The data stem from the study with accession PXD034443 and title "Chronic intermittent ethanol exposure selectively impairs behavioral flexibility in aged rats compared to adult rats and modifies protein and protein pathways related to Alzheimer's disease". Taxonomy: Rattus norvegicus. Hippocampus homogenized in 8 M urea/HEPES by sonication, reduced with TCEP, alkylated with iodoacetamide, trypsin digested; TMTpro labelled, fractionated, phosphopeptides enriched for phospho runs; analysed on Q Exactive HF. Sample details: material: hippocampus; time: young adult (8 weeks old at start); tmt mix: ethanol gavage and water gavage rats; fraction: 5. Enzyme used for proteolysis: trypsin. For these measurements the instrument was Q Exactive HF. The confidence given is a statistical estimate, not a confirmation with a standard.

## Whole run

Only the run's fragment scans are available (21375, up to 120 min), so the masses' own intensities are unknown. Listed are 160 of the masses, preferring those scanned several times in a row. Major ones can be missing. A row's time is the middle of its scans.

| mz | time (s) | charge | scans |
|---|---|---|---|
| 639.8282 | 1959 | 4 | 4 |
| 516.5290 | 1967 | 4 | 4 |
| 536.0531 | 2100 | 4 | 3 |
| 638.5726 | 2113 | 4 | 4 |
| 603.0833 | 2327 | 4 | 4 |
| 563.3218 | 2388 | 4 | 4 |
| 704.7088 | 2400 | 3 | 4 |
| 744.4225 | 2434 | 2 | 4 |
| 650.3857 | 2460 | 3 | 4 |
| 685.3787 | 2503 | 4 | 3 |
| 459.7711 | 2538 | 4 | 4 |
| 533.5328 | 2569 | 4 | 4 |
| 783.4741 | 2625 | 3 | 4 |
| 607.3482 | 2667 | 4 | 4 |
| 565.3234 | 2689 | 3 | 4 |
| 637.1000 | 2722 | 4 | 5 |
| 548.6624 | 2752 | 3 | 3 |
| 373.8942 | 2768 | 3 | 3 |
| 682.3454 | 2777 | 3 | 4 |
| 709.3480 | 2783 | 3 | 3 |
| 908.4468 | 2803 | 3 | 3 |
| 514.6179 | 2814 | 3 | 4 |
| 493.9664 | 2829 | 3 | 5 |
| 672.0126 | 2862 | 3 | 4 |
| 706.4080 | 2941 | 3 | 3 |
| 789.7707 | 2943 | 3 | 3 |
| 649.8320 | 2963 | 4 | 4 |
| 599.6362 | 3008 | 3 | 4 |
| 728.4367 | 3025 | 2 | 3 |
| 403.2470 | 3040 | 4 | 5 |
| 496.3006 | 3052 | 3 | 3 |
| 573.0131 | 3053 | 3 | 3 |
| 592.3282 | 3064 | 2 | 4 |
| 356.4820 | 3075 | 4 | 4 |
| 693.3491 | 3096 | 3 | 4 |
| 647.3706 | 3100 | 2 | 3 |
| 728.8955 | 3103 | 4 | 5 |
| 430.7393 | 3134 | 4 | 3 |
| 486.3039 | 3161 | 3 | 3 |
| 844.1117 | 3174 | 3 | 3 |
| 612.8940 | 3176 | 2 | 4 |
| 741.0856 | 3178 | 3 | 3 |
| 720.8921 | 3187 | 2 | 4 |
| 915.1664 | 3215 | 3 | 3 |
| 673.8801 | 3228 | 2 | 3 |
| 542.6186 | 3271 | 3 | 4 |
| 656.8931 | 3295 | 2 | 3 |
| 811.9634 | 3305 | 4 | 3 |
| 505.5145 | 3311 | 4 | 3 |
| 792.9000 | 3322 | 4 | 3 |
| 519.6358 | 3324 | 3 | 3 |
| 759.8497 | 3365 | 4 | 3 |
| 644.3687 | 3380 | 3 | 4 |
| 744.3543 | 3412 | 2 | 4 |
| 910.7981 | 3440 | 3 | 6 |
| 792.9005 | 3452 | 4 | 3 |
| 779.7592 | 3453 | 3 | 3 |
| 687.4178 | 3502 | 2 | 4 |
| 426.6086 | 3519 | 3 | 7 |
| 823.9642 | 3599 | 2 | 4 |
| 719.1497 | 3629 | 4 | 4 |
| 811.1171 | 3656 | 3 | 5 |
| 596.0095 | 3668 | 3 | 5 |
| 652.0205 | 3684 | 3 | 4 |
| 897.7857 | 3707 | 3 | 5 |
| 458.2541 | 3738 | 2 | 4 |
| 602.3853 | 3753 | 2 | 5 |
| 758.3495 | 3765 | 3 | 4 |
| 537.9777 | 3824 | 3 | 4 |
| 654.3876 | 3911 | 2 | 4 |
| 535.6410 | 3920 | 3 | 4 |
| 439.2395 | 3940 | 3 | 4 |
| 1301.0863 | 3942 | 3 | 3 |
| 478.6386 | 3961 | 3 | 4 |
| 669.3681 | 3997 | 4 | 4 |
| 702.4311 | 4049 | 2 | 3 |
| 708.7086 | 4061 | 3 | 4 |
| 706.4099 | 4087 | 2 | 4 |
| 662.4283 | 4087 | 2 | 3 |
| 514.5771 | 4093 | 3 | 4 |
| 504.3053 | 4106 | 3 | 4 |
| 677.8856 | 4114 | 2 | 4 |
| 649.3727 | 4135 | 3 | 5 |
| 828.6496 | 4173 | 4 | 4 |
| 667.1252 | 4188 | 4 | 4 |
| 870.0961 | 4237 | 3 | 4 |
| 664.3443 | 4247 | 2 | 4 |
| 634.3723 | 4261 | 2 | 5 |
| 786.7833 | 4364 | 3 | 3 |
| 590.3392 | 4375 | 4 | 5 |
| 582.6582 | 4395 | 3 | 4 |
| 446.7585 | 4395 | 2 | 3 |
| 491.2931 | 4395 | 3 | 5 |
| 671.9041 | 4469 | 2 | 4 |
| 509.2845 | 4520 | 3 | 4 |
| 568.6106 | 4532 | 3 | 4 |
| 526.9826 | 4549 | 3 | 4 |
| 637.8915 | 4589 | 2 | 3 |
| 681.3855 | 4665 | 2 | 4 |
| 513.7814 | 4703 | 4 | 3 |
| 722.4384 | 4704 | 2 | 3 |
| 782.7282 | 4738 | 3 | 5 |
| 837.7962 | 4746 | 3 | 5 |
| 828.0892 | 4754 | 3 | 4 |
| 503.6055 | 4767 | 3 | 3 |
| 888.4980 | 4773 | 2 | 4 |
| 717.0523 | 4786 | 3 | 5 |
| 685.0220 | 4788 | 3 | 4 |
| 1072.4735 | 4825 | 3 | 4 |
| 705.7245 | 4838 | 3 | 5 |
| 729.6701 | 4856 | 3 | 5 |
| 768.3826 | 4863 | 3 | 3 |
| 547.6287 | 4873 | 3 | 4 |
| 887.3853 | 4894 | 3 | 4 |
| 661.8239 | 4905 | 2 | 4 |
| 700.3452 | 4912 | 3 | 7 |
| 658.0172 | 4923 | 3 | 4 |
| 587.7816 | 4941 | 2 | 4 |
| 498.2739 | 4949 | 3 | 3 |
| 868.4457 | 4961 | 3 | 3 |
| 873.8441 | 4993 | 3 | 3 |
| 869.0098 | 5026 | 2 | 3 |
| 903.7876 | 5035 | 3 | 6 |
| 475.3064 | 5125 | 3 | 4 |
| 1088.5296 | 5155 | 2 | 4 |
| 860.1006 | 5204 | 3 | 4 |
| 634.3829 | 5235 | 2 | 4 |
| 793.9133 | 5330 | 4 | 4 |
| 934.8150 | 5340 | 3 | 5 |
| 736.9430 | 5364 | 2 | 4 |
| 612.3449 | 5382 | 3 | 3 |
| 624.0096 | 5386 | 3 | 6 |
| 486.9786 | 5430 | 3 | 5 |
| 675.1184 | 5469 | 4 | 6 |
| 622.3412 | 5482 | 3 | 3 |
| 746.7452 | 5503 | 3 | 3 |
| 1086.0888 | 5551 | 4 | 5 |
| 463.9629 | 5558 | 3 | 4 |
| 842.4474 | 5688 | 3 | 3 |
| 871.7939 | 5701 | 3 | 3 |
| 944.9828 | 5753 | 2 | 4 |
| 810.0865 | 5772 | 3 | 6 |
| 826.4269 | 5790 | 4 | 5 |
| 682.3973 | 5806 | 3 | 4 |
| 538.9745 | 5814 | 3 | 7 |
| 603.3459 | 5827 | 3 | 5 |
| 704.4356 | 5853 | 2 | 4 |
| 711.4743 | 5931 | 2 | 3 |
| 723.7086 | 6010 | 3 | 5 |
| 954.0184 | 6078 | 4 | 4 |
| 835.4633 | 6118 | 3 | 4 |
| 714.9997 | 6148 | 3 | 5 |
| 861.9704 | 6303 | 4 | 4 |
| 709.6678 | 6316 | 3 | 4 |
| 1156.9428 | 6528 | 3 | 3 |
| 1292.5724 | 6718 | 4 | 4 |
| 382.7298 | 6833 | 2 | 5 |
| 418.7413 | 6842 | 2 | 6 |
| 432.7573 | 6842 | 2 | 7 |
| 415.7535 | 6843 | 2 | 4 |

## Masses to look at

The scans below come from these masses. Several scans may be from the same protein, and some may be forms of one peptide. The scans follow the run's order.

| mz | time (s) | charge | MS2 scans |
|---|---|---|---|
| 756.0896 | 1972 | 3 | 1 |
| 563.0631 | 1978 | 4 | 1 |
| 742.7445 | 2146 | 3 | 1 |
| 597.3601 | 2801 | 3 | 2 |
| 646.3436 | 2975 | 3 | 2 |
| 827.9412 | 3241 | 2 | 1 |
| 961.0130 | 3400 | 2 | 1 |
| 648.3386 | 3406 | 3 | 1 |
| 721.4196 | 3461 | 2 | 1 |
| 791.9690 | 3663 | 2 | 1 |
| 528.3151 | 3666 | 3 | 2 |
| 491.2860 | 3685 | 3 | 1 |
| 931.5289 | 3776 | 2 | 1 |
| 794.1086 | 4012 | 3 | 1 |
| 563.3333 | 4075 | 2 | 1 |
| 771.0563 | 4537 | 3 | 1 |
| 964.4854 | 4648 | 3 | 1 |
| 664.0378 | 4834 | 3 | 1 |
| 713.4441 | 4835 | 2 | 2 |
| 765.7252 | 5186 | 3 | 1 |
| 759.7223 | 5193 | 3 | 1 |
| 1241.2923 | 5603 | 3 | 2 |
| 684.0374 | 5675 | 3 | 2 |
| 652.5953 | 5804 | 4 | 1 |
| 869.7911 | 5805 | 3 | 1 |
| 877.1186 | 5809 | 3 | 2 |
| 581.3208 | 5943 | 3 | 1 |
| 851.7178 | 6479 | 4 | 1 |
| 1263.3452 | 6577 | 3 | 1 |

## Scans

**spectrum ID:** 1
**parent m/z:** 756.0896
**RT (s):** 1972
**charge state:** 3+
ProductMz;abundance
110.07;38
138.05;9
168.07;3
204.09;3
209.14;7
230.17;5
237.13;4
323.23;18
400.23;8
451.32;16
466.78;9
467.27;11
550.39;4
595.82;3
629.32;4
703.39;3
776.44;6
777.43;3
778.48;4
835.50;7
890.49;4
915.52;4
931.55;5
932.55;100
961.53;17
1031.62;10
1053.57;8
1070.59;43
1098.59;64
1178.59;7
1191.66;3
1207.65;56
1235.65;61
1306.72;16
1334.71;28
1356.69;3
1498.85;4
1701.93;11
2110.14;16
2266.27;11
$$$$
Annotation: 451.32 is y1; 550.39 is y2; 778.48 is y5; 835.50 is y6; 932.55 is y7; 466.78 is y7^2+; 1031.62 is y8; 776.44 is b5; 890.49 is b6; 961.53 is b7; 1098.59 is b8; 1235.65 is b9; 1334.71 is b10; 915.52 is y7-NH3; 1070.59 is a8; 1207.65 is a9; 1306.72 is a10; 209.14 is HV-CO internal; 237.13 is HV internal; 110.07 is imm(H)
Peptide: (tmtpro)-VGSLDNAHHVPGGGNVK(tmtpro)
Est. probability: 99%
From: Microtubule-associated protein 2 (Map2, P15146)

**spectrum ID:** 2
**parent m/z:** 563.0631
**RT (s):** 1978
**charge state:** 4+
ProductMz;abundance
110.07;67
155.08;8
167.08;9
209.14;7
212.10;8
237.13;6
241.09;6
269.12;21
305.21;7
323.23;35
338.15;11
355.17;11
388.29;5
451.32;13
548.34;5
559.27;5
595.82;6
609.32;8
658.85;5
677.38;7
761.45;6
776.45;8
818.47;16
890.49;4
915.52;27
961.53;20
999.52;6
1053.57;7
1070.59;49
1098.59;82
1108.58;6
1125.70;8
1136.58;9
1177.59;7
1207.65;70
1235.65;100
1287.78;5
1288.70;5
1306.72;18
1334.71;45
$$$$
Relative to scan 1, this peptide measures about 17.02 Da lighter. The peaks in common include that scan's b5, b6, b7, b8, b9, b10 and y1. Moved by the same mass: scan 1's y5 to 761.45, y6 to 818.47, y7 to 915.52.
Annotation: 451.32 is y1; 761.45 is y5; 818.47 is y6; 915.52 is y7; 1288.70 is y10; 548.34 is b3; 776.45 is b5; 890.49 is b6; 961.53 is b7; 1098.59 is b8; 1235.65 is b9; 1334.71 is b10; 609.32 is b9-H2O^2+; 658.85 is b10-H2O^2+; 1070.59 is a8; 1207.65 is a9; 1306.72 is a10; 155.08 is PG internal; 209.14 is HV-CO internal; 212.10 is PGG internal; 237.13 is HV internal; 269.12 is PGGG internal; 110.07 is imm(H); 305.21 is tag ion
Peptide: (tmtpro)-VGSLDNAHHVPGGGN(-nh3)VK(tmtpro)
Est. probability: 70%
From: Microtubule-associated protein 2 (Map2, P15146), if the peptide is right

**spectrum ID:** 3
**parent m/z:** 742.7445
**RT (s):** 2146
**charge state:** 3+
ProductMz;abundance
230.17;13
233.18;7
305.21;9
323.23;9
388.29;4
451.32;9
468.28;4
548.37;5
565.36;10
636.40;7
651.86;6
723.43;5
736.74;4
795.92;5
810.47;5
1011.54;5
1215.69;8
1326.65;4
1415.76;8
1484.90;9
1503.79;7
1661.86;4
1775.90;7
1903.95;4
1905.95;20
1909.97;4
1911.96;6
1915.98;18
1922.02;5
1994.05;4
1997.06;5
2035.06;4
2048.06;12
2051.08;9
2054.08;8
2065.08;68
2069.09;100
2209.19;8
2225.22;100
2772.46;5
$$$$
Annotation: 451.32 is y1; 565.36 is y2; 636.40 is y3; 723.43 is y4; 810.47 is y5; 1011.54 is y7; 1326.65 is y10; 468.28 is b1; 1215.69 is b5; 651.86 is b6^2+; 1503.79 is b8; 795.92 is b9^2+; 1661.86 is b10; 1775.90 is b11; 736.74 is prec-H2O^3+; 305.21 is tag ion
Peptide: (tmtpro)-YK(tmtpro)GEESNSSANK(tmtpro)
Est. probability: 99%
From: Alpha-soluble NSF attachment protein (Napa, P54921)

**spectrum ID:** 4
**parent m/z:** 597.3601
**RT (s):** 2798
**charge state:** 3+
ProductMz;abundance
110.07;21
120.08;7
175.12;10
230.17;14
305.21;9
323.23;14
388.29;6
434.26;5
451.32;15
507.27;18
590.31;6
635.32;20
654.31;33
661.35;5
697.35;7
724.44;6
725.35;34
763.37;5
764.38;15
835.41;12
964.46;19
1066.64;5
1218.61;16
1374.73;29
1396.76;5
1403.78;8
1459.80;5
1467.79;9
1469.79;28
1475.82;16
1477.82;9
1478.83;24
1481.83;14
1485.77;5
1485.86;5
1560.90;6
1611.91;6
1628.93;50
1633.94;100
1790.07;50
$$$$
Annotation: 451.32 is y1; 724.44 is y3; 434.26 is b1; 1066.64 is b4; 1790.07 is prec; 305.21 is tag ion
Peptide: (tmtpro)-EK(tmtpro)AELC(cam)K(tmtpro)
Est. probability: 90%
From: Pericentrin (Pcnt, A0ABK0LT86)
Looks chimeric with: (tmtpro)-SDM(ox)AVEAGAPYAER/3 at m/z 596.29, with 175.12 is y1; 507.27 is b2; 635.32 is y5; 654.31 is b3; 725.35 is b4; 763.37 is y7

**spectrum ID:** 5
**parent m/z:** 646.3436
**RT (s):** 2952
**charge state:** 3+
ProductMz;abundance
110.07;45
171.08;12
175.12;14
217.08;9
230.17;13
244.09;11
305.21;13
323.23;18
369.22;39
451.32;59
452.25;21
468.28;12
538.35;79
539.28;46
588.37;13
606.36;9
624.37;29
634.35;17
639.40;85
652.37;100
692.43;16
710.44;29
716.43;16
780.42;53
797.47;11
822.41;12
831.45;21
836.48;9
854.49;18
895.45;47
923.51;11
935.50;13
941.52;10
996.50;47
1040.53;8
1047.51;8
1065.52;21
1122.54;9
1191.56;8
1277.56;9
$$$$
Annotation: 451.32 is y1; 538.35 is y2; 639.40 is y3; 710.44 is y4; 797.47 is y5; 854.49 is y6; 941.52 is y7; 452.25 is b1; 539.28 is b2; 652.37 is b3; 780.42 is b4; 895.45 is b5; 996.50 is b6; 692.43 is y4-H2O; 836.48 is y6-H2O; 923.51 is y7-H2O; 588.37 is b3-CH4SO; 634.35 is b3-H2O; 716.43 is b4-CH4SO; 831.45 is b5-CH4SO; 1065.52 is b7-H2O; 1122.54 is b8-H2O; 624.37 is a3; 217.08 is DT internal; 244.09 is QD internal; 305.21 is tag ion
Peptide: (tmtpro)-M(ox)SLQDTSGSATSK(tmtpro)
Est. probability: 99%
From: Microtubule-associated protein 2 (Map2, P15146)

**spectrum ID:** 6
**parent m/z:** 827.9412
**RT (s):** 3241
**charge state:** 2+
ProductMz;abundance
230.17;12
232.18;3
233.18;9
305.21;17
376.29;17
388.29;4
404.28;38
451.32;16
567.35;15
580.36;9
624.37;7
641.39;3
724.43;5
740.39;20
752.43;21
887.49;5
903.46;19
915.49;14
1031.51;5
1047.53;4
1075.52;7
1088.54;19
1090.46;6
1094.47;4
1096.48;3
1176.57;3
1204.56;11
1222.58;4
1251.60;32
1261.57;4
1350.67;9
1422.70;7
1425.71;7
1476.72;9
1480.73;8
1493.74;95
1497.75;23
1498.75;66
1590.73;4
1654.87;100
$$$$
Annotation: 451.32 is y1; 580.36 is y2; 740.39 is y3; 903.46 is y4; 1031.51 is y5; 1088.54 is y6; 1251.60 is y7; 404.28 is b1; 567.35 is b2; 624.37 is b3; 752.43 is b4; 915.49 is b5; 1075.52 is b6; 1204.56 is b7; 376.29 is a1; 724.43 is a4; 887.49 is a5; 1047.53 is a6; 1176.57 is a7; 1654.87 is prec; 305.21 is tag ion
Peptide: (tmtpro)-VYGQYC(cam)EK(tmtpro)
Est. probability: 99%
From: Integrin beta (Itgb8, A0ABK0L719)

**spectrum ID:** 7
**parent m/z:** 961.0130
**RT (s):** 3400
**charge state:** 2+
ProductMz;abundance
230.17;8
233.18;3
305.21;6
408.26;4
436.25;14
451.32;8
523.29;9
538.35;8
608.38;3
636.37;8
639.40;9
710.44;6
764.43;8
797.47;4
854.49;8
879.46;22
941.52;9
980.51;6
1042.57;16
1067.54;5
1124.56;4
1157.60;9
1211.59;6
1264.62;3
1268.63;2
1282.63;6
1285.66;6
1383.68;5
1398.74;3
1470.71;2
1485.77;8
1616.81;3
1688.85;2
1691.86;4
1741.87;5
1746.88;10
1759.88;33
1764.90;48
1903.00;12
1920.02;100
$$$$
Against scan 5, this peptide measures about 16.00 Da lighter. The peaks in common include scan 5's y1, y2, y3, y4, y5, y6 and y7. Shifted by that mass: that scan's b1 to 436.25, b2 to 523.29, b3 to 636.37, b4 to 764.43, b5 to 879.46.
Annotation: 451.32 is y1; 538.35 is y2; 639.40 is y3; 710.44 is y4; 797.47 is y5; 854.49 is y6; 941.52 is y7; 1042.57 is y8; 1157.60 is y9; 1285.66 is y10; 1398.74 is y11; 1485.77 is y12; 436.25 is b1; 523.29 is b2; 636.37 is b3; 764.43 is b4; 879.46 is b5; 980.51 is b6; 1067.54 is b7; 1124.56 is b8; 1211.59 is b9; 1282.63 is b10; 1383.68 is b11; 1470.71 is b12; 1268.63 is y10-NH3; 1264.62 is b10-H2O; 408.26 is a1; 608.38 is a3; 305.21 is tag ion
Peptide: (tmtpro)-MSLQDTSGSATSK(tmtpro)
Est. probability: 99%
From: Microtubule-associated protein 2 (Map2, P15146)

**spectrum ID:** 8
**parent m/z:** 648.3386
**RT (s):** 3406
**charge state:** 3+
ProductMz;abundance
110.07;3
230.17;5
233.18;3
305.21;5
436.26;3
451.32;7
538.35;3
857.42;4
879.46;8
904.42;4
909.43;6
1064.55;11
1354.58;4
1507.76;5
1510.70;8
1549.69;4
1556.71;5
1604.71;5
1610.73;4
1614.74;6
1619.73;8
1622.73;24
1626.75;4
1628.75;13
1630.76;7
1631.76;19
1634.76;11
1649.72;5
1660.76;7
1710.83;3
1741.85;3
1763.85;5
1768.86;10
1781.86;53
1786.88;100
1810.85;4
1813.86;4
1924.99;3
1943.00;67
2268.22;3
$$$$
Annotation: no ion series assigned
Peptide: not identified

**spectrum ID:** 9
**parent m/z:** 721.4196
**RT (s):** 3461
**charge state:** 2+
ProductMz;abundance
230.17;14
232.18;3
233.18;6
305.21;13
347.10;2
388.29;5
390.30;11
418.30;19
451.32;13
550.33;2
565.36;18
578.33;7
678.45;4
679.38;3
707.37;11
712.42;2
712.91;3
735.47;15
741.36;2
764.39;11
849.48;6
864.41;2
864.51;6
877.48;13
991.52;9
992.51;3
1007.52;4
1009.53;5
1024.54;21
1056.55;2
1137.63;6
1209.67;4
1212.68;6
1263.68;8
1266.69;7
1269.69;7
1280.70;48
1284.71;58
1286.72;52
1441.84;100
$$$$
Annotation: 451.32 is y1; 565.36 is y2; 678.45 is y3; 735.47 is y4; 864.51 is y5; 1024.54 is y6; 418.30 is b1; 578.33 is b2; 707.37 is b3; 764.39 is b4; 877.48 is b5; 991.52 is b6; 1007.52 is y6-NH3; 390.30 is a1; 550.33 is a2; 679.38 is a3; 849.48 is a5; 712.42 is prec-H2O^2+; 712.91 is prec-NH3^2+; 1441.84 is prec; 347.10 is C(cam)EG internal; 305.21 is tag ion
Peptide: (tmtpro)-IC(cam)EGINK(tmtpro)
Est. probability: 99%
From: TNF alpha induced protein 8 like 3 (Tnfaip8l3, F1LX20)

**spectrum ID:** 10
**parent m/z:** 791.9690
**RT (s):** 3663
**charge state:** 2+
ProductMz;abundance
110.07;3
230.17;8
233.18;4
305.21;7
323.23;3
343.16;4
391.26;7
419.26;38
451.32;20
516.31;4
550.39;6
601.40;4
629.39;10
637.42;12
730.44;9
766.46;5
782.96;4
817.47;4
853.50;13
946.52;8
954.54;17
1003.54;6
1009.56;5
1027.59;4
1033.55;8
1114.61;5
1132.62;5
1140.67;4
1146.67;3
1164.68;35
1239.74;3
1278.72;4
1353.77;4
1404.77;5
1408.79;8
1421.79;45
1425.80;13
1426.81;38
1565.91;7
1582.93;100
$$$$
Annotation: 451.32 is y1; 550.39 is y2; 637.42 is y3; 766.46 is y4; 853.50 is y5; 954.54 is y6; 1164.68 is y8; 419.26 is b1; 516.31 is b2; 629.39 is b3; 730.44 is b4; 817.47 is b5; 946.52 is b6; 1033.55 is b7; 1132.62 is b8; 1146.67 is y8-H2O; 1114.61 is b8-H2O; 391.26 is a1; 601.40 is a3; 782.96 is prec-H2O^2+; 1582.93 is prec; 305.21 is tag ion
Peptide: (tmtpro)-NPLTSESVK(tmtpro)
Est. probability: 99%
From: Phosphoglucomutase 2 (Pgm2, F7FLB2)

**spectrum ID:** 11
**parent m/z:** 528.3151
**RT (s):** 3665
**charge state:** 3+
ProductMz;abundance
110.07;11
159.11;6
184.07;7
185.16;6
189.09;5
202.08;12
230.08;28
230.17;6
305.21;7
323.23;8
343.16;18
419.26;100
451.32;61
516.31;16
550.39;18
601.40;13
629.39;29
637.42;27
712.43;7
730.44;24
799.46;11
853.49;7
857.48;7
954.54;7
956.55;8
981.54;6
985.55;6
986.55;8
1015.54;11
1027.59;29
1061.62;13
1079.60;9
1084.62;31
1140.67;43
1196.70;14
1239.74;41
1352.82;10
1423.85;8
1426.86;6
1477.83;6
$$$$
The same neutral mass as scan 10, at another charge and at about the same time. Shared peaks include that scan's b2, b3, b4, y1, y2, y3, y5 and y6.
Annotation: 451.32 is y1; 550.39 is y2; 637.42 is y3; 853.49 is y5; 954.54 is y6; 419.26 is b1; 516.31 is b2; 629.39 is b3; 730.44 is b4; 712.43 is b4-H2O; 799.46 is b5-H2O; 1015.54 is b7-H2O; 601.40 is a3; 189.09 is TS internal; 305.21 is tag ion
Peptide: (tmtpro)-NPLTSESVK(tmtpro)
Est. probability: 99%
From: Phosphoglucomutase 2 (Pgm2, F7FLB2)

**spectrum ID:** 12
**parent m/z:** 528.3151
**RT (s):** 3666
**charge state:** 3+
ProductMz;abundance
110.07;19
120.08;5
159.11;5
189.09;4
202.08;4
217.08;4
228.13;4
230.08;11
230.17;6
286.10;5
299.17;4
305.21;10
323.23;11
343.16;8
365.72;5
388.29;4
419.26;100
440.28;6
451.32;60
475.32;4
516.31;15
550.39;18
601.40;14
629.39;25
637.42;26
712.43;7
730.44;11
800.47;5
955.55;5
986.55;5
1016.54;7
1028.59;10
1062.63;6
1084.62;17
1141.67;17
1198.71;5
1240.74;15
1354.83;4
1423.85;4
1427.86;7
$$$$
The same precursor as scan 11 and at about the same time. The peaks in common include scan 11's b1, b2, b3, b4, y1, y2 and y3.
Annotation: 451.32 is y1; 550.39 is y2; 637.42 is y3; 419.26 is b1; 516.31 is b2; 629.39 is b3; 730.44 is b4; 712.43 is b4-H2O; 601.40 is a3; 189.09 is TS internal; 217.08 is SE internal; 305.21 is tag ion
Peptide: (tmtpro)-NPLTSESVK(tmtpro)
Est. probability: 99%
From: Phosphoglucomutase 2 (Pgm2, F7FLB2)

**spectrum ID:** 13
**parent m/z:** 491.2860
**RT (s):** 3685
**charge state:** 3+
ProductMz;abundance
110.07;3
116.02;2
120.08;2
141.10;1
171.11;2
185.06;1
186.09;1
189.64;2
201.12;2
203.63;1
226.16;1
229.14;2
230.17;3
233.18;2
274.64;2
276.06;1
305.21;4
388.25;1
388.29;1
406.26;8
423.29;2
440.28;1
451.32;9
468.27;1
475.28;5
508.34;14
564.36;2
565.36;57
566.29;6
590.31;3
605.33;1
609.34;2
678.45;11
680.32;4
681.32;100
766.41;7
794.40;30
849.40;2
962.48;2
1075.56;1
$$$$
Annotation: 451.32 is y1; 226.16 is y1^2+; 508.34 is y2; 565.36 is y3; 678.45 is y4; 406.26 is b1; 566.29 is b2; 681.32 is b3; 794.40 is b4; 766.41 is a4; 171.11 is IG internal; 276.06 is C(cam)D internal; 305.21 is tag ion
Peptide: (tmtpro)-TC(cam)DIIGGK(tmtpro)
Est. probability: 99%
From: Integrin beta (Itgb8, A0ABK0L719)

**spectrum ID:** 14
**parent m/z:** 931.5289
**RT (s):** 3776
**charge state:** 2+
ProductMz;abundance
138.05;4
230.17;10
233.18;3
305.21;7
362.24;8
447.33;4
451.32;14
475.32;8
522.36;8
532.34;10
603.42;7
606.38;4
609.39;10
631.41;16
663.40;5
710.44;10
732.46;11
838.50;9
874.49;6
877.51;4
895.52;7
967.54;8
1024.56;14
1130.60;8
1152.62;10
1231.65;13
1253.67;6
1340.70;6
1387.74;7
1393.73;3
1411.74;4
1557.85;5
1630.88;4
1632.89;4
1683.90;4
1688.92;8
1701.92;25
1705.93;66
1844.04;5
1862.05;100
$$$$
Annotation: 451.32 is y1; 522.36 is y2; 609.39 is y3; 710.44 is y4; 838.50 is y5; 967.54 is y6; 1130.60 is y7; 1231.65 is y8; 1387.74 is y10; 362.24 is b1; 475.32 is b2; 532.34 is b3; 631.41 is b4; 732.46 is b5; 895.52 is b6; 1024.56 is b7; 1152.62 is b8; 1253.67 is b9; 1340.70 is b10; 1411.74 is b11; 877.51 is b6-H2O; 1393.73 is b11-H2O; 447.33 is a2; 603.42 is a4; 1862.05 is prec; 305.21 is tag ion
Peptide: (tmtpro)-GLGVTYEQTSAK(tmtpro)
Est. probability: 99%
From: Microtubule-associated protein 2 (Map2, P15146)

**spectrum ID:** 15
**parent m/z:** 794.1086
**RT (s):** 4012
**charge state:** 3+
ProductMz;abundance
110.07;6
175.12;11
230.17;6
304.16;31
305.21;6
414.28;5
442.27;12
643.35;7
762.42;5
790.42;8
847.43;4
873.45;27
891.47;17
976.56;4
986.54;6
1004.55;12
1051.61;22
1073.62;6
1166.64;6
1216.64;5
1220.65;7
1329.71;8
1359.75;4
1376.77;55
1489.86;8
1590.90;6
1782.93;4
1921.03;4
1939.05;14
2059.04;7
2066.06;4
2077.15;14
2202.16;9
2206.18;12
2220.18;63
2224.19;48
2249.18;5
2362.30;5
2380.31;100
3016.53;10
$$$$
Annotation: 175.12 is y1; 304.16 is y2; 1051.61 is y6; 1166.64 is y7; 1376.77 is y9; 1489.86 is y10; 1590.90 is y11; 1939.05 is y15; 442.27 is b1; 643.35 is b4; 790.42 is b5; 891.47 is b6; 1004.55 is b7; 1329.71 is b10; 2077.15 is b14; 1359.75 is y9-NH3; 1921.03 is y15-H2O; 873.45 is b6-H2O; 986.54 is b7-H2O; 414.28 is a1; 762.42 is a5; 976.56 is a7; 2380.31 is prec; 110.07 is imm(H); 305.21 is tag ion
Peptide: (tmtpro)-HGGSFTLPLDTVK(tmtpro)DER
Est. probability: 99%
From: Microtubule-associated protein 2 (Map2, P15146)

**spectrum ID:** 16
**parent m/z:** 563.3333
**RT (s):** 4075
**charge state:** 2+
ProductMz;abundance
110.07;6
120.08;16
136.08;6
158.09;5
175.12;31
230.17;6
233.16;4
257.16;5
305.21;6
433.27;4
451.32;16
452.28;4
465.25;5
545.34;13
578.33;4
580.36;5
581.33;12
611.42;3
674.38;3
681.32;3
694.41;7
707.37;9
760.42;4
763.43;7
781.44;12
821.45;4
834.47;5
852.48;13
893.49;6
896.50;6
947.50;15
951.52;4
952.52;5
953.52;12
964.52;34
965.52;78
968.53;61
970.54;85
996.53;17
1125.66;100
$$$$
Annotation: 175.12 is y1; 545.34 is y5; 674.38 is y6; 452.28 is b1; 581.33 is b2; 694.41 is b3; 781.44 is b4; 852.48 is b5; 158.09 is y1-NH3; 257.16 is y2-NH3; 763.43 is b4-H2O; 834.47 is b5-H2O; 1125.66 is prec; 120.08 is imm(F); 305.21 is tag ion
Peptide: (tmtpro)-FEISAVR
Est. probability: 99%
From: Phosphoglucomutase 2 (Pgm2, F7FLB2)

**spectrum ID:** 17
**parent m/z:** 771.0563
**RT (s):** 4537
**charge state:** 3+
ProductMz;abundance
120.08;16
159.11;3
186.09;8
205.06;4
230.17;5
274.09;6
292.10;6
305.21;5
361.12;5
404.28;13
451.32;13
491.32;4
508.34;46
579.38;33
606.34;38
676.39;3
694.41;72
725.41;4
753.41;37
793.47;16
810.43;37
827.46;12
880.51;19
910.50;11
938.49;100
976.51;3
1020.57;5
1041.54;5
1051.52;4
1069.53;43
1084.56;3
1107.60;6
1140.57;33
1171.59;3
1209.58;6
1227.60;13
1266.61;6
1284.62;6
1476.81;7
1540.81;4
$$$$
Annotation: 451.32 is y1; 508.34 is y2; 579.38 is y3; 694.41 is y4; 793.47 is y5; 880.51 is y6; 1084.56 is y8; 1171.59 is y9; 404.28 is b1; 491.32 is b2; 606.34 is b3; 753.41 is b4; 810.43 is b5; 938.49 is b6; 1069.53 is b7; 1140.57 is b8; 1227.60 is b9; 1284.62 is b10; 676.39 is y4-H2O; 1020.57 is y8-CH4SO; 1107.60 is y9-CH4SO; 1051.52 is b7-H2O; 1209.58 is b9-H2O; 1266.61 is b10-H2O; 725.41 is a4; 910.50 is a6; 1041.54 is a7; 186.09 is GQ internal; 205.06 is GM(ox) internal; 274.09 is SGM(ox)-H2O internal; 292.10 is SGM(ox) internal; 120.08 is imm(F); 305.21 is tag ion
Peptide: (tmtpro)-VSDFGQMASGM(ox)SVDAGK(tmtpro)
Est. probability: 99%
From: Microtubule-associated protein 2 (Map2, P15146)

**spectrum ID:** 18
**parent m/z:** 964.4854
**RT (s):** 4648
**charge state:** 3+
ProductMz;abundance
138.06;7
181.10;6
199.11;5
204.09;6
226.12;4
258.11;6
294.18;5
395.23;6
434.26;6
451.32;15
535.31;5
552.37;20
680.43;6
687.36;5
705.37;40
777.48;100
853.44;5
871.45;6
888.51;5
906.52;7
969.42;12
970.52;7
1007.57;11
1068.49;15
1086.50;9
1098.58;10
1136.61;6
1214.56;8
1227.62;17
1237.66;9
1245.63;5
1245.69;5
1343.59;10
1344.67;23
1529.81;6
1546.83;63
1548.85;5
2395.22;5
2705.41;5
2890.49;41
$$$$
Annotation: 451.32 is y1; 552.37 is y2; 680.43 is y3; 777.48 is y4; 906.52 is y5; 1007.57 is y6; 1136.61 is y7; 1237.66 is y8; 1548.85 is y11; 434.26 is b1; 535.31 is b2; 1086.50 is b7; 1214.56 is b8; 888.51 is y5-H2O; 705.37 is b4-H3PO4; 969.42 is b6-H2O; 1068.49 is b7-H2O; 1245.63 is b9-H3PO4; 181.10 is PT-H2O internal; 199.11 is PT internal; 226.12 is PQ internal; 258.11 is QE internal
Peptide: (tmtpro)-ETST(ph)PSVQEPTLTETEPQTK(tmtpro)
Est. probability: 50%
Other candidates: (tmtpro)-ETS(ph)TPSVQEPTLTETEPQTK(tmtpro), 45%
From: Microtubule-associated protein 2 (Map2, P15146)

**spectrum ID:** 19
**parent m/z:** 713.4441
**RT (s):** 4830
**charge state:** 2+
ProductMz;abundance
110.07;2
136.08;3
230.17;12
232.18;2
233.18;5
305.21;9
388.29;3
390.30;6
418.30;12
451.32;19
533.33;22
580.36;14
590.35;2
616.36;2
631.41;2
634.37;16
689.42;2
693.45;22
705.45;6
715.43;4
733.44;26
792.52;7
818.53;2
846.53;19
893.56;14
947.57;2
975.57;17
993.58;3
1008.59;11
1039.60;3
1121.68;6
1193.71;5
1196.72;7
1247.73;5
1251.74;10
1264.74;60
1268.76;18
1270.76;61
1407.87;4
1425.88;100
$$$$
Annotation: 451.32 is y1; 580.36 is y2; 693.45 is y3; 792.52 is y4; 893.56 is y5; 1008.59 is y6; 418.30 is b1; 533.33 is b2; 634.37 is b3; 733.44 is b4; 846.53 is b5; 975.57 is b6; 616.36 is b3-H2O; 715.43 is b4-H2O; 390.30 is a1; 705.45 is a4; 818.53 is a5; 947.57 is a6; 1425.88 is prec; 305.21 is tag ion
Peptide: (tmtpro)-LDTVLEK(tmtpro)
Est. probability: 99%
From: Microtubule-associated protein 2 (Map2, P15146)

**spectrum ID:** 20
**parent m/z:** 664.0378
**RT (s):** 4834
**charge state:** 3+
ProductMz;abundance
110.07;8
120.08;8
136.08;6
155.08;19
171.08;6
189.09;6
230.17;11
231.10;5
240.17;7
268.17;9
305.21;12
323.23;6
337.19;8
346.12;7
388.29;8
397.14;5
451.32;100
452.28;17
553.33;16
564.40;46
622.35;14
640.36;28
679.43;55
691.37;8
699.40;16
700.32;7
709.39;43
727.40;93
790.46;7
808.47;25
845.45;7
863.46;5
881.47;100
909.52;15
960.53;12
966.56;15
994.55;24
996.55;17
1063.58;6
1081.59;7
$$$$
Annotation: 451.32 is y1; 564.40 is y2; 679.43 is y3; 808.47 is y4; 909.52 is y5; 996.55 is y6; 452.28 is b1; 553.33 is b2; 640.36 is b3; 727.40 is b4; 881.47 is b6; 994.55 is b7; 1081.59 is b8; 790.46 is y4-H2O; 622.35 is b3-H2O; 709.39 is b4-H2O; 863.46 is b6-H2O; 1063.58 is b8-H2O; 699.40 is a4; 966.56 is a7; 155.08 is PG internal; 171.08 is TS-H2O internal; 189.09 is TS internal; 231.10 is TE internal; 268.17 is PGL internal; 346.12 is TED internal; 120.08 is imm(F); 305.21 is tag ion
Peptide: (tmtpro)-FTSSPGLSTEDLK(tmtpro)
Est. probability: 99%
From: Peripheral plasma membrane protein CASK (Cask, Q62915)

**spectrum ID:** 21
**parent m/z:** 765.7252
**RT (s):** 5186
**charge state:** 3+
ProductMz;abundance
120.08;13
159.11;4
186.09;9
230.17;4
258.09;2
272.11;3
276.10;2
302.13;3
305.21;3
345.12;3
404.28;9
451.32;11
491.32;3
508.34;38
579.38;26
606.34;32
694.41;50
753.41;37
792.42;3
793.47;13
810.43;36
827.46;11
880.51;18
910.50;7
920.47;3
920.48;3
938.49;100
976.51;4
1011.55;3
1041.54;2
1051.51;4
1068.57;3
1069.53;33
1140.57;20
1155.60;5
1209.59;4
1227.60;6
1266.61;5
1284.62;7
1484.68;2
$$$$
Compared with scan 17, the neutral mass is about 15.99 Da lighter. The peaks in common include that scan's b9, b10, y1, y2, y3, y4, y5 and y6. Moved by the same mass: that scan's y8 to 1068.57, y9 to 1155.60.
Annotation: 451.32 is y1; 508.34 is y2; 579.38 is y3; 694.41 is y4; 793.47 is y5; 880.51 is y6; 1011.55 is y7; 1068.57 is y8; 1155.60 is y9; 404.28 is b1; 491.32 is b2; 606.34 is b3; 753.41 is b4; 810.43 is b5; 938.49 is b6; 1069.53 is b7; 1140.57 is b8; 1227.60 is b9; 1284.62 is b10; 792.42 is b5-H2O; 920.48 is b6-H2O; 1051.51 is b7-H2O; 1209.59 is b9-H2O; 1266.61 is b10-H2O; 1484.68 is b12-H2O; 910.50 is a6; 1041.54 is a7; 186.09 is GQ internal; 258.09 is SGM-H2O internal; 276.10 is SGM internal; 302.13 is SVD internal; 120.08 is imm(F); 305.21 is tag ion
Peptide: (tmtpro)-VSDFGQMASGMSVDAGK(tmtpro)
Est. probability: 99%
From: Microtubule-associated protein 2 (Map2, P15146)

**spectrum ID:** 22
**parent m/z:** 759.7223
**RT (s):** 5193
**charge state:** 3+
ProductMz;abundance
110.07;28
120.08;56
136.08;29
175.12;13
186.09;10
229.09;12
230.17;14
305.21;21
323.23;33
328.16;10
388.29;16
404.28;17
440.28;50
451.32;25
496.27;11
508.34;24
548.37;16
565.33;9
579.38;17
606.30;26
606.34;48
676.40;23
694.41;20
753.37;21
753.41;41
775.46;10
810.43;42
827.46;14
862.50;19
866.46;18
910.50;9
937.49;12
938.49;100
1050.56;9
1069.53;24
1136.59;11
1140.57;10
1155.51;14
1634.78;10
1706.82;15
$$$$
Against scan 21, the neutral mass is about 18.01 Da lighter. Recurring here: that scan's b4, b5, b6, b7, b8, y1, y2 and y3. Moved by the same mass: that scan's y4 to 676.40, y5 to 775.46, y6 to 862.50, y8 to 1050.56.
Annotation: 451.32 is y1; 508.34 is y2; 579.38 is y3; 676.40 is y4; 775.46 is y5; 862.50 is y6; 1050.56 is y8; 404.28 is b1; 606.34 is b3; 753.41 is b4; 810.43 is b5; 938.49 is b6; 1069.53 is b7; 1140.57 is b8; 910.50 is a6; 186.09 is GQ internal; 120.08 is imm(F); 305.21 is tag ion
Peptide: (tmtpro)-VSDFGQMASGMSVD(-h2o)AGK(tmtpro)
Est. probability: 65%
Other candidates: (tmtpro)-VSDFGQMASGMS(-h2o)VDAGK(tmtpro), 15%
From: Microtubule-associated protein 2 (Map2, P15146)

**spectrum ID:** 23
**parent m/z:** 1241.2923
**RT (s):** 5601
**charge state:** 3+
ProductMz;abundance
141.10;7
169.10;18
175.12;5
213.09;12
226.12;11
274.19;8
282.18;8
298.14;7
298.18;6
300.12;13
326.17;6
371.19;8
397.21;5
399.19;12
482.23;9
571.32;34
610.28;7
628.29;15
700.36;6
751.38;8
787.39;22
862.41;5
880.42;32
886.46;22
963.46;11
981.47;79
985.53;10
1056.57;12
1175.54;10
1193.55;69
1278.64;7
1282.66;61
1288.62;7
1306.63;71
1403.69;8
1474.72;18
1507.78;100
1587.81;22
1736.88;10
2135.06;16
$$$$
Annotation: 175.12 is y1; 274.19 is y2; 571.32 is y5; 700.36 is y6; 787.39 is y7; 886.46 is y8; 985.53 is y9; 1056.57 is y10; 1282.66 is y12; 1507.78 is y14; 1736.88 is y16; 2135.06 is y20; 751.38 is b4; 880.42 is b5; 981.47 is b6; 1193.55 is b8; 1306.63 is b9; 1403.69 is b10; 1474.72 is b11; 1587.81 is b12; 862.41 is b5-H2O; 963.46 is b6-H2O; 1175.54 is b8-H2O; 1288.62 is b9-H2O; 1278.64 is a9; 141.10 is PA-CO internal; 169.10 is PA internal; 213.09 is PD internal; 226.12 is QP internal; 282.18 is IPA internal; 298.14 is PEA internal; 298.18 is IPS internal; 300.12 is PSD internal; 326.17 is PDI internal; 397.21 is DIPA internal; 399.19 is PSDV internal; 628.29 is PSDVTQ internal
Peptide: (tmtpro)-EESTETPDIPAIPSDVTQPQPEAVVSEPAEVR
Est. probability: 99%
From: Microtubule-associated protein 2 (Map2, P15146)

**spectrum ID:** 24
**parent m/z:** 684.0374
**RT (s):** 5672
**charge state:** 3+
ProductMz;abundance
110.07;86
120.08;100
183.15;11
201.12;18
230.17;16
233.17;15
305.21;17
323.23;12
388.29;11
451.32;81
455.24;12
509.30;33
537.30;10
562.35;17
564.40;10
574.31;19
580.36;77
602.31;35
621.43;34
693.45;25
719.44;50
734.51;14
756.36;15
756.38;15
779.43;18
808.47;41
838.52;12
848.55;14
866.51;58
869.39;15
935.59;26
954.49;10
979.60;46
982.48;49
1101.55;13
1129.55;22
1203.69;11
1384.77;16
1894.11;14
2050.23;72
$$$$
Annotation: 451.32 is y1; 580.36 is y2; 693.45 is y3; 808.47 is y4; 455.24 is b4; 602.31 is b5; 756.38 is b7; 982.48 is b9; 1129.55 is b10; 562.35 is y2-H2O; 233.17 is a2; 574.31 is a5; 954.49 is a9; 1101.55 is a10; 110.07 is imm(H); 120.08 is imm(F); 305.21 is tag ion
Peptide: LFGHFPGPEFLDIEK(tmtpro)
Est. probability: 99%
From: Rho GTPase-activating protein 12 (Arhgap12, A0A8I6AN18)

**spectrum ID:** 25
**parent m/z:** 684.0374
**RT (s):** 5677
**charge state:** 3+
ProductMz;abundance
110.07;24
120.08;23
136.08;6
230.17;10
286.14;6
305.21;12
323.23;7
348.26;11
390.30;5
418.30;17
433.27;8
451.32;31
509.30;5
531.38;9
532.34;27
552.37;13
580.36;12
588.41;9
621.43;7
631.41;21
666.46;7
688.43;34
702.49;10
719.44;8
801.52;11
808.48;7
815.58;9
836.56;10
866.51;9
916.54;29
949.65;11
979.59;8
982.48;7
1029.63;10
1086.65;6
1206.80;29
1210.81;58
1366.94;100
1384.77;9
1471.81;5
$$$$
The same precursor as scan 24 and at about the same time. Shared peaks include scan 24's b9, y1, y2 and y4.
Annotation: 451.32 is y1; 580.36 is y2; 808.48 is y4; 982.48 is b9; 110.07 is imm(H); 120.08 is imm(F); 305.21 is tag ion
Peptide: LFGHFPGPEFLDIEK(tmtpro)
Est. probability: 85%
From: Rho GTPase-activating protein 12 (Arhgap12, A0A8I6AN18)

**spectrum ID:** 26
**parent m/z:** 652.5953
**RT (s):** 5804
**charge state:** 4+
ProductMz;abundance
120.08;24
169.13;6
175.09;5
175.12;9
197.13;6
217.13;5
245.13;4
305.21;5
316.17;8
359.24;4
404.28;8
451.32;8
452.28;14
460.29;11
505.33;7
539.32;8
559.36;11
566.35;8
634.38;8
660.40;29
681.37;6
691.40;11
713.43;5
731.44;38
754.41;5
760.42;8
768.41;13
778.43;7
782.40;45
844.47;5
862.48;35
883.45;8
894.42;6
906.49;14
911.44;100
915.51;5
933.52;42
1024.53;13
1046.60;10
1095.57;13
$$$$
Annotation: 451.32 is y1; 566.35 is y2; 681.37 is y3; 768.41 is y4; 404.28 is b1; 505.33 is b2; 634.38 is b3; 691.40 is b4; 778.43 is b5; 906.49 is b6; 760.42 is b5-H2O; 316.17 is PFA internal; 120.08 is imm(F); 305.21 is tag ion
Peptide: (tmtpro)-VTEGSQPFAPVFFQSDDK(tmtpro)
Est. probability: 99%
From: Microtubule-associated protein 2 (Map2, P15146)

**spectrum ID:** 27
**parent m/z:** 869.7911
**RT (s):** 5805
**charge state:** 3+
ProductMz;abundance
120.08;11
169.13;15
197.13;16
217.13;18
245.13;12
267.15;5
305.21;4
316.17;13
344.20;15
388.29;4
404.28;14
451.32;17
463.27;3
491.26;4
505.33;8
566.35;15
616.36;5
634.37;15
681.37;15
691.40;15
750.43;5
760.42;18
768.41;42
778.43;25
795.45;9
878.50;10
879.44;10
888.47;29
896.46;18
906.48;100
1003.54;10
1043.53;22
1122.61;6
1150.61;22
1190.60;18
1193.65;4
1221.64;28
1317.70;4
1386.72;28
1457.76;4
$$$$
Same neutral mass as scan 26, at another charge and at about the same time. The peaks in common include that scan's b3, b4, b5, b6, y1, y2, y3 and y4.
Annotation: 451.32 is y1; 566.35 is y2; 681.37 is y3; 768.41 is y4; 896.46 is y5; 1043.53 is y6; 1190.60 is y7; 1386.72 is y9; 1457.76 is y10; 404.28 is b1; 505.33 is b2; 634.37 is b3; 691.40 is b4; 778.43 is b5; 906.48 is b6; 1003.54 is b7; 1150.61 is b8; 1221.64 is b9; 879.44 is y5-NH3; 616.36 is b3-H2O; 760.42 is b5-H2O; 888.47 is b6-H2O; 750.43 is a5; 878.50 is a6; 1122.61 is a8; 1193.65 is a9; 169.13 is PV-CO internal; 197.13 is PV internal; 217.13 is PF-CO internal; 245.13 is PF internal; 316.17 is PFA internal; 344.20 is PVF internal; 491.26 is PVFF internal; 120.08 is imm(F); 305.21 is tag ion
Peptide: (tmtpro)-VTEGSQPFAPVFFQSDDK(tmtpro)
Est. probability: 99%
From: Microtubule-associated protein 2 (Map2, P15146)

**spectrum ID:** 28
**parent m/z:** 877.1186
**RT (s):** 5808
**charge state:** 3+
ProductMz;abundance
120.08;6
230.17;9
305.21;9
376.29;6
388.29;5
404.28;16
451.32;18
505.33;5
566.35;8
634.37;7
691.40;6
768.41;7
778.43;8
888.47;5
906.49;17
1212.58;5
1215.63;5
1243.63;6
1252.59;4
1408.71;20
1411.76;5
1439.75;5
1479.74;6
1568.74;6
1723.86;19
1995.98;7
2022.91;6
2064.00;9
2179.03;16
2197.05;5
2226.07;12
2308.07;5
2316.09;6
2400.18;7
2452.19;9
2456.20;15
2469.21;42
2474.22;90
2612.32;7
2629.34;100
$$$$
Compared with scan 26, the neutral mass is about 21.98 Da heavier. The peaks in common include that scan's b1, b2, b3, b4, b5, b6, y1 and y2.
Annotation: 451.32 is y1; 566.35 is y2; 1212.58 is y7; 1408.71 is y9; 1479.74 is y10; 1723.86 is y12; 1995.98 is y15; 2226.07 is y17; 404.28 is b1; 505.33 is b2; 634.37 is b3; 691.40 is b4; 778.43 is b5; 906.49 is b6; 2064.00 is b16; 2179.03 is b17; 888.47 is b6-H2O; 376.29 is a1; 2629.34 is prec; 120.08 is imm(F); 305.21 is tag ion
Peptide: (tmtpro)-VTEGSQPFAPVFFQSDDK(tmtpro) plus a sodium ion in place of a proton (+21.982 Da), site not determined
Est. probability: 90%
From: Microtubule-associated protein 2 (Map2, P15146)

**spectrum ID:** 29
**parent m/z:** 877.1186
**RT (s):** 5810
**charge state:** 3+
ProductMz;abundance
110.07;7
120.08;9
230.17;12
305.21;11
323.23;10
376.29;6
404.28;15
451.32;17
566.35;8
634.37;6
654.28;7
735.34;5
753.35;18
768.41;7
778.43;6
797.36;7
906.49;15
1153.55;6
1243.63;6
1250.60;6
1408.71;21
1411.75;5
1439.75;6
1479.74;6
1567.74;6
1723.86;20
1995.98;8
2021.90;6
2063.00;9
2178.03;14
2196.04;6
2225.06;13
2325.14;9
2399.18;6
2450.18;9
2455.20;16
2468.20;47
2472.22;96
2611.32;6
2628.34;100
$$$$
Same neutral mass and time as scan 28, whose b3, b5, b6, y2, y9, y10, y12 and y15 are here too. So it is probably the same peptide, although on its own this scan gives no match.
Annotation: no ion series assigned
Peptide: not identified

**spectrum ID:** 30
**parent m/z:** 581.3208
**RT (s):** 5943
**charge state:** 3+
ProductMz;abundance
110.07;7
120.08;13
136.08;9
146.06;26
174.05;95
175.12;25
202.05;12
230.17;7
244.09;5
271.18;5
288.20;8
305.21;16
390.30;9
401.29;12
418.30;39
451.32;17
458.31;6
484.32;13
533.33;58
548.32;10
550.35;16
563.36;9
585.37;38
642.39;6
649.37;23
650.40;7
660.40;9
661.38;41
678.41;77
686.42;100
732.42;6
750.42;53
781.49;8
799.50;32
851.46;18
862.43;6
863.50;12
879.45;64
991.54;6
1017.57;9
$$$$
Annotation: 175.12 is y1; 288.20 is y2; 401.29 is y3; 548.32 is y4; 649.37 is y5; 750.42 is y6; 863.50 is y7; 418.30 is b1; 533.33 is b2; 661.38 is b3; 879.45 is b4; 271.18 is y2-NH3; 484.32 is y4-CH4SO; 585.37 is y5-CH4SO; 686.42 is y6-CH4SO; 799.50 is y7-CH4SO; 1017.57 is y8-CH4SO; 862.43 is b4-NH3; 390.30 is a1; 851.46 is a4; 305.21 is tag ion
Peptide: (tmtpro)-LDQW(diox)LTTM(ox)LLR
Est. probability: 90%
From: Alpha-soluble NSF attachment protein (Napa, P54921) (or a close relative)

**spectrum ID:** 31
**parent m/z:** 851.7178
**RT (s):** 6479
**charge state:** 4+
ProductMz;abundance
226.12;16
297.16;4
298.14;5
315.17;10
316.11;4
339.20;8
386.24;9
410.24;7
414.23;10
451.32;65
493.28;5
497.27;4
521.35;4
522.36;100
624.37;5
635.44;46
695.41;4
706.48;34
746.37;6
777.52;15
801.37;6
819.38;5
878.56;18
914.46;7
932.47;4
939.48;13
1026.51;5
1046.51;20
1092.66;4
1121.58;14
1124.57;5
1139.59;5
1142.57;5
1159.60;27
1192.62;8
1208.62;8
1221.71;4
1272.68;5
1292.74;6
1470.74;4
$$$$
Annotation: 451.32 is y1; 522.36 is y2; 635.44 is y3; 706.48 is y4; 777.52 is y5; 878.56 is y6; 1092.66 is y8; 1221.71 is y9; 1292.74 is y10; 315.17 is b3; 414.23 is b4; 819.38 is b9; 932.47 is b10; 1046.51 is b11; 1159.60 is b12; 1272.68 is b13; 297.16 is b3-H2O; 298.14 is b3-NH3; 801.37 is b9-H2O; 914.46 is b10-H2O; 1142.57 is b12-NH3; 1470.74 is b15-H2O; 386.24 is a4; 226.12 is PQ internal; 316.11 is AED internal; 339.20 is PQL internal; 410.24 is PQLA internal; 624.37 is PQLATL internal
Peptide: LSNVSSSGSINLLESPQLATLAEDVTAALAK(tmtpro)
Est. probability: 99%
From: Microtubule-associated protein 2 (Map2, P15146)

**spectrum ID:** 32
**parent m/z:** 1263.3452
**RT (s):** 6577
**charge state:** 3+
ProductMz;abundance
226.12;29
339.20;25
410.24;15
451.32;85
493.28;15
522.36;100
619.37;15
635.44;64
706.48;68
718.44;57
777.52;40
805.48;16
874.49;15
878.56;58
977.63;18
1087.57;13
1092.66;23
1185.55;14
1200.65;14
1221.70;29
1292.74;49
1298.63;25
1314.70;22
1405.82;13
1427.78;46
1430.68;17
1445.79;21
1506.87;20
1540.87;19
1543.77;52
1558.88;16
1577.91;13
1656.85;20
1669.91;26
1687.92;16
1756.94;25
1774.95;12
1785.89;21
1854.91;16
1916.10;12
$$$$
Annotation: 451.32 is y1; 522.36 is y2; 635.44 is y3; 706.48 is y4; 777.52 is y5; 878.56 is y6; 977.63 is y7; 1092.66 is y8; 1221.70 is y9; 1292.74 is y10; 1405.82 is y11; 1506.87 is y12; 1577.91 is y13; 1916.10 is y16; 619.37 is b3; 718.44 is b4; 805.48 is b5; 1430.68 is b11; 1543.77 is b12; 1656.85 is b13; 1785.89 is b14; 874.49 is b6-H3PO4; 1185.55 is b9-H2O; 1298.63 is b10-H2O; 1445.79 is b12-H3PO4; 1558.88 is b13-H3PO4; 1687.92 is b14-H3PO4; 1774.95 is b15-H3PO4; 1854.91 is b15-H2O; 226.12 is PQ internal; 339.20 is PQL internal; 410.24 is PQLA internal
Peptide: (tmtpro)-LSNVSS(ph)SGSINLLESPQLATLAEDVTAALAK(tmtpro)
Est. probability: 50%
Other candidates: (tmtpro)-LSNVSSS(ph)GSINLLESPQLATLAEDVTAALAK(tmtpro), 45%
From: Microtubule-associated protein 2 (Map2, P15146)

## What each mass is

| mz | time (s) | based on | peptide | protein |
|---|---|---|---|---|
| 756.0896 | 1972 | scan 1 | (tmtpro)-VGSLDNAHHVPGGGNVK(tmtpro) | Map2 |
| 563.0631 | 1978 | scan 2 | (tmtpro)-VGSLDNAHHVPGGGN(-nh3)VK(tmtpro) (uncertain) | Map2, if the peptide is right |
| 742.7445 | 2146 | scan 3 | (tmtpro)-YK(tmtpro)GEESNSSANK(tmtpro) | Napa |
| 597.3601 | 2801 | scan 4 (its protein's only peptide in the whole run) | (tmtpro)-EK(tmtpro)AELC(cam)K(tmtpro) | Pcnt (rests on one peptide) |
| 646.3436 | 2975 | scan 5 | (tmtpro)-M(ox)SLQDTSGSATSK(tmtpro) | Map2 |
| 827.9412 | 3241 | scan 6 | (tmtpro)-VYGQYC(cam)EK(tmtpro) | Itgb8 |
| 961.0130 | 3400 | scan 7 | (tmtpro)-MSLQDTSGSATSK(tmtpro) | Map2 |
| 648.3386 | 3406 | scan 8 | unlabelled | - |
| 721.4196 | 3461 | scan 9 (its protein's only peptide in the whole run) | (tmtpro)-IC(cam)EGINK(tmtpro) | Tnfaip8l3 (rests on one peptide) |
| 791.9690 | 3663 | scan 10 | (tmtpro)-NPLTSESVK(tmtpro) | Pgm2 |
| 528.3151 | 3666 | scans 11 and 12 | (tmtpro)-NPLTSESVK(tmtpro) | Pgm2 |
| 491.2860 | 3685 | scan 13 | (tmtpro)-TC(cam)DIIGGK(tmtpro) | Itgb8 |
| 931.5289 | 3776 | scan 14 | (tmtpro)-GLGVTYEQTSAK(tmtpro) | Map2 |
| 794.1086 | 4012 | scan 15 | (tmtpro)-HGGSFTLPLDTVK(tmtpro)DER | Map2 |
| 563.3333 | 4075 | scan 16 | (tmtpro)-FEISAVR | Pgm2 |
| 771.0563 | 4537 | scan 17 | (tmtpro)-VSDFGQMASGM(ox)SVDAGK(tmtpro) | Map2 |
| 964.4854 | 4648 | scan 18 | (tmtpro)-ETST(ph)PSVQEPTLTETEPQTK(tmtpro) (site uncertain) | Map2 |
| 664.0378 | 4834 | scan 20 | (tmtpro)-FTSSPGLSTEDLK(tmtpro) | Cask |
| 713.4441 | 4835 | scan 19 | (tmtpro)-LDTVLEK(tmtpro) | Map2 |
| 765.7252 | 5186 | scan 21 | (tmtpro)-VSDFGQMASGMSVDAGK(tmtpro) | Map2 |
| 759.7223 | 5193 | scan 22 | (tmtpro)-VSDFGQMASGMSVD(-h2o)AGK(tmtpro) (site uncertain) | Map2 |
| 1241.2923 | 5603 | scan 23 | (tmtpro)-EESTETPDIPAIPSDVTQPQPEAVVSEPAEVR | Map2 |
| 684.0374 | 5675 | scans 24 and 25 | LFGHFPGPEFLDIEK(tmtpro) | Arhgap12 |
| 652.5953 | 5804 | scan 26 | (tmtpro)-VTEGSQPFAPVFFQSDDK(tmtpro) | Map2 |
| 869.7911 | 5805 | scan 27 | (tmtpro)-VTEGSQPFAPVFFQSDDK(tmtpro) | Map2 |
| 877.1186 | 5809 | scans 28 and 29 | (tmtpro)-VTEGSQPFAPVFFQSDDK(tmtpro), carrying a sodium ion in place of a proton (+21.982 Da) at an undetermined site | Map2 |
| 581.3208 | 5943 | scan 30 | (tmtpro)-LDQW(diox)LTTM(ox)LLR | Napa (or a close relative) |
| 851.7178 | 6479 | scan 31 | LSNVSSSGSINLLESPQLATLAEDVTAALAK(tmtpro) | Map2 |
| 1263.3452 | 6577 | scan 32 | (tmtpro)-LSNVSS(ph)SGSINLLESPQLATLAEDVTAALAK(tmtpro) (site uncertain) | Map2 |

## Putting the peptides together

- Scans 1, 5, 7, 14, 15, 17, 18, 19, 21, 22, 23, 26, 27, 28, 31 and 32: 10 peptides of Microtubule-associated protein 2 (Map2, P15146). These scans cover residues 318-364, 422-441, 963-969, 994-1005, 1057-1073, 1209-1240, 1774-1790 and 1828-1858 of its 1861 residues. Scan 2 may belong here too.
- Scans 3 and 30: 2 peptides of Alpha-soluble NSF attachment protein (Napa, P54921). These scans cover residues 152-163 and 272-282 of its 295 residues. 1 of the peptides could also come from a close relative.
- Scans 6 and 13: 2 peptides of Integrin beta (Itgb8, A0ABK0L719). These scans cover residues 438-445 and 540-547 of its 825 residues.
- Scans 10, 11, 12 and 16: 2 peptides of Phosphoglucomutase 2 (Pgm2, F7FLB2). These scans cover residues 59-67 and 544-550 of its 643 residues.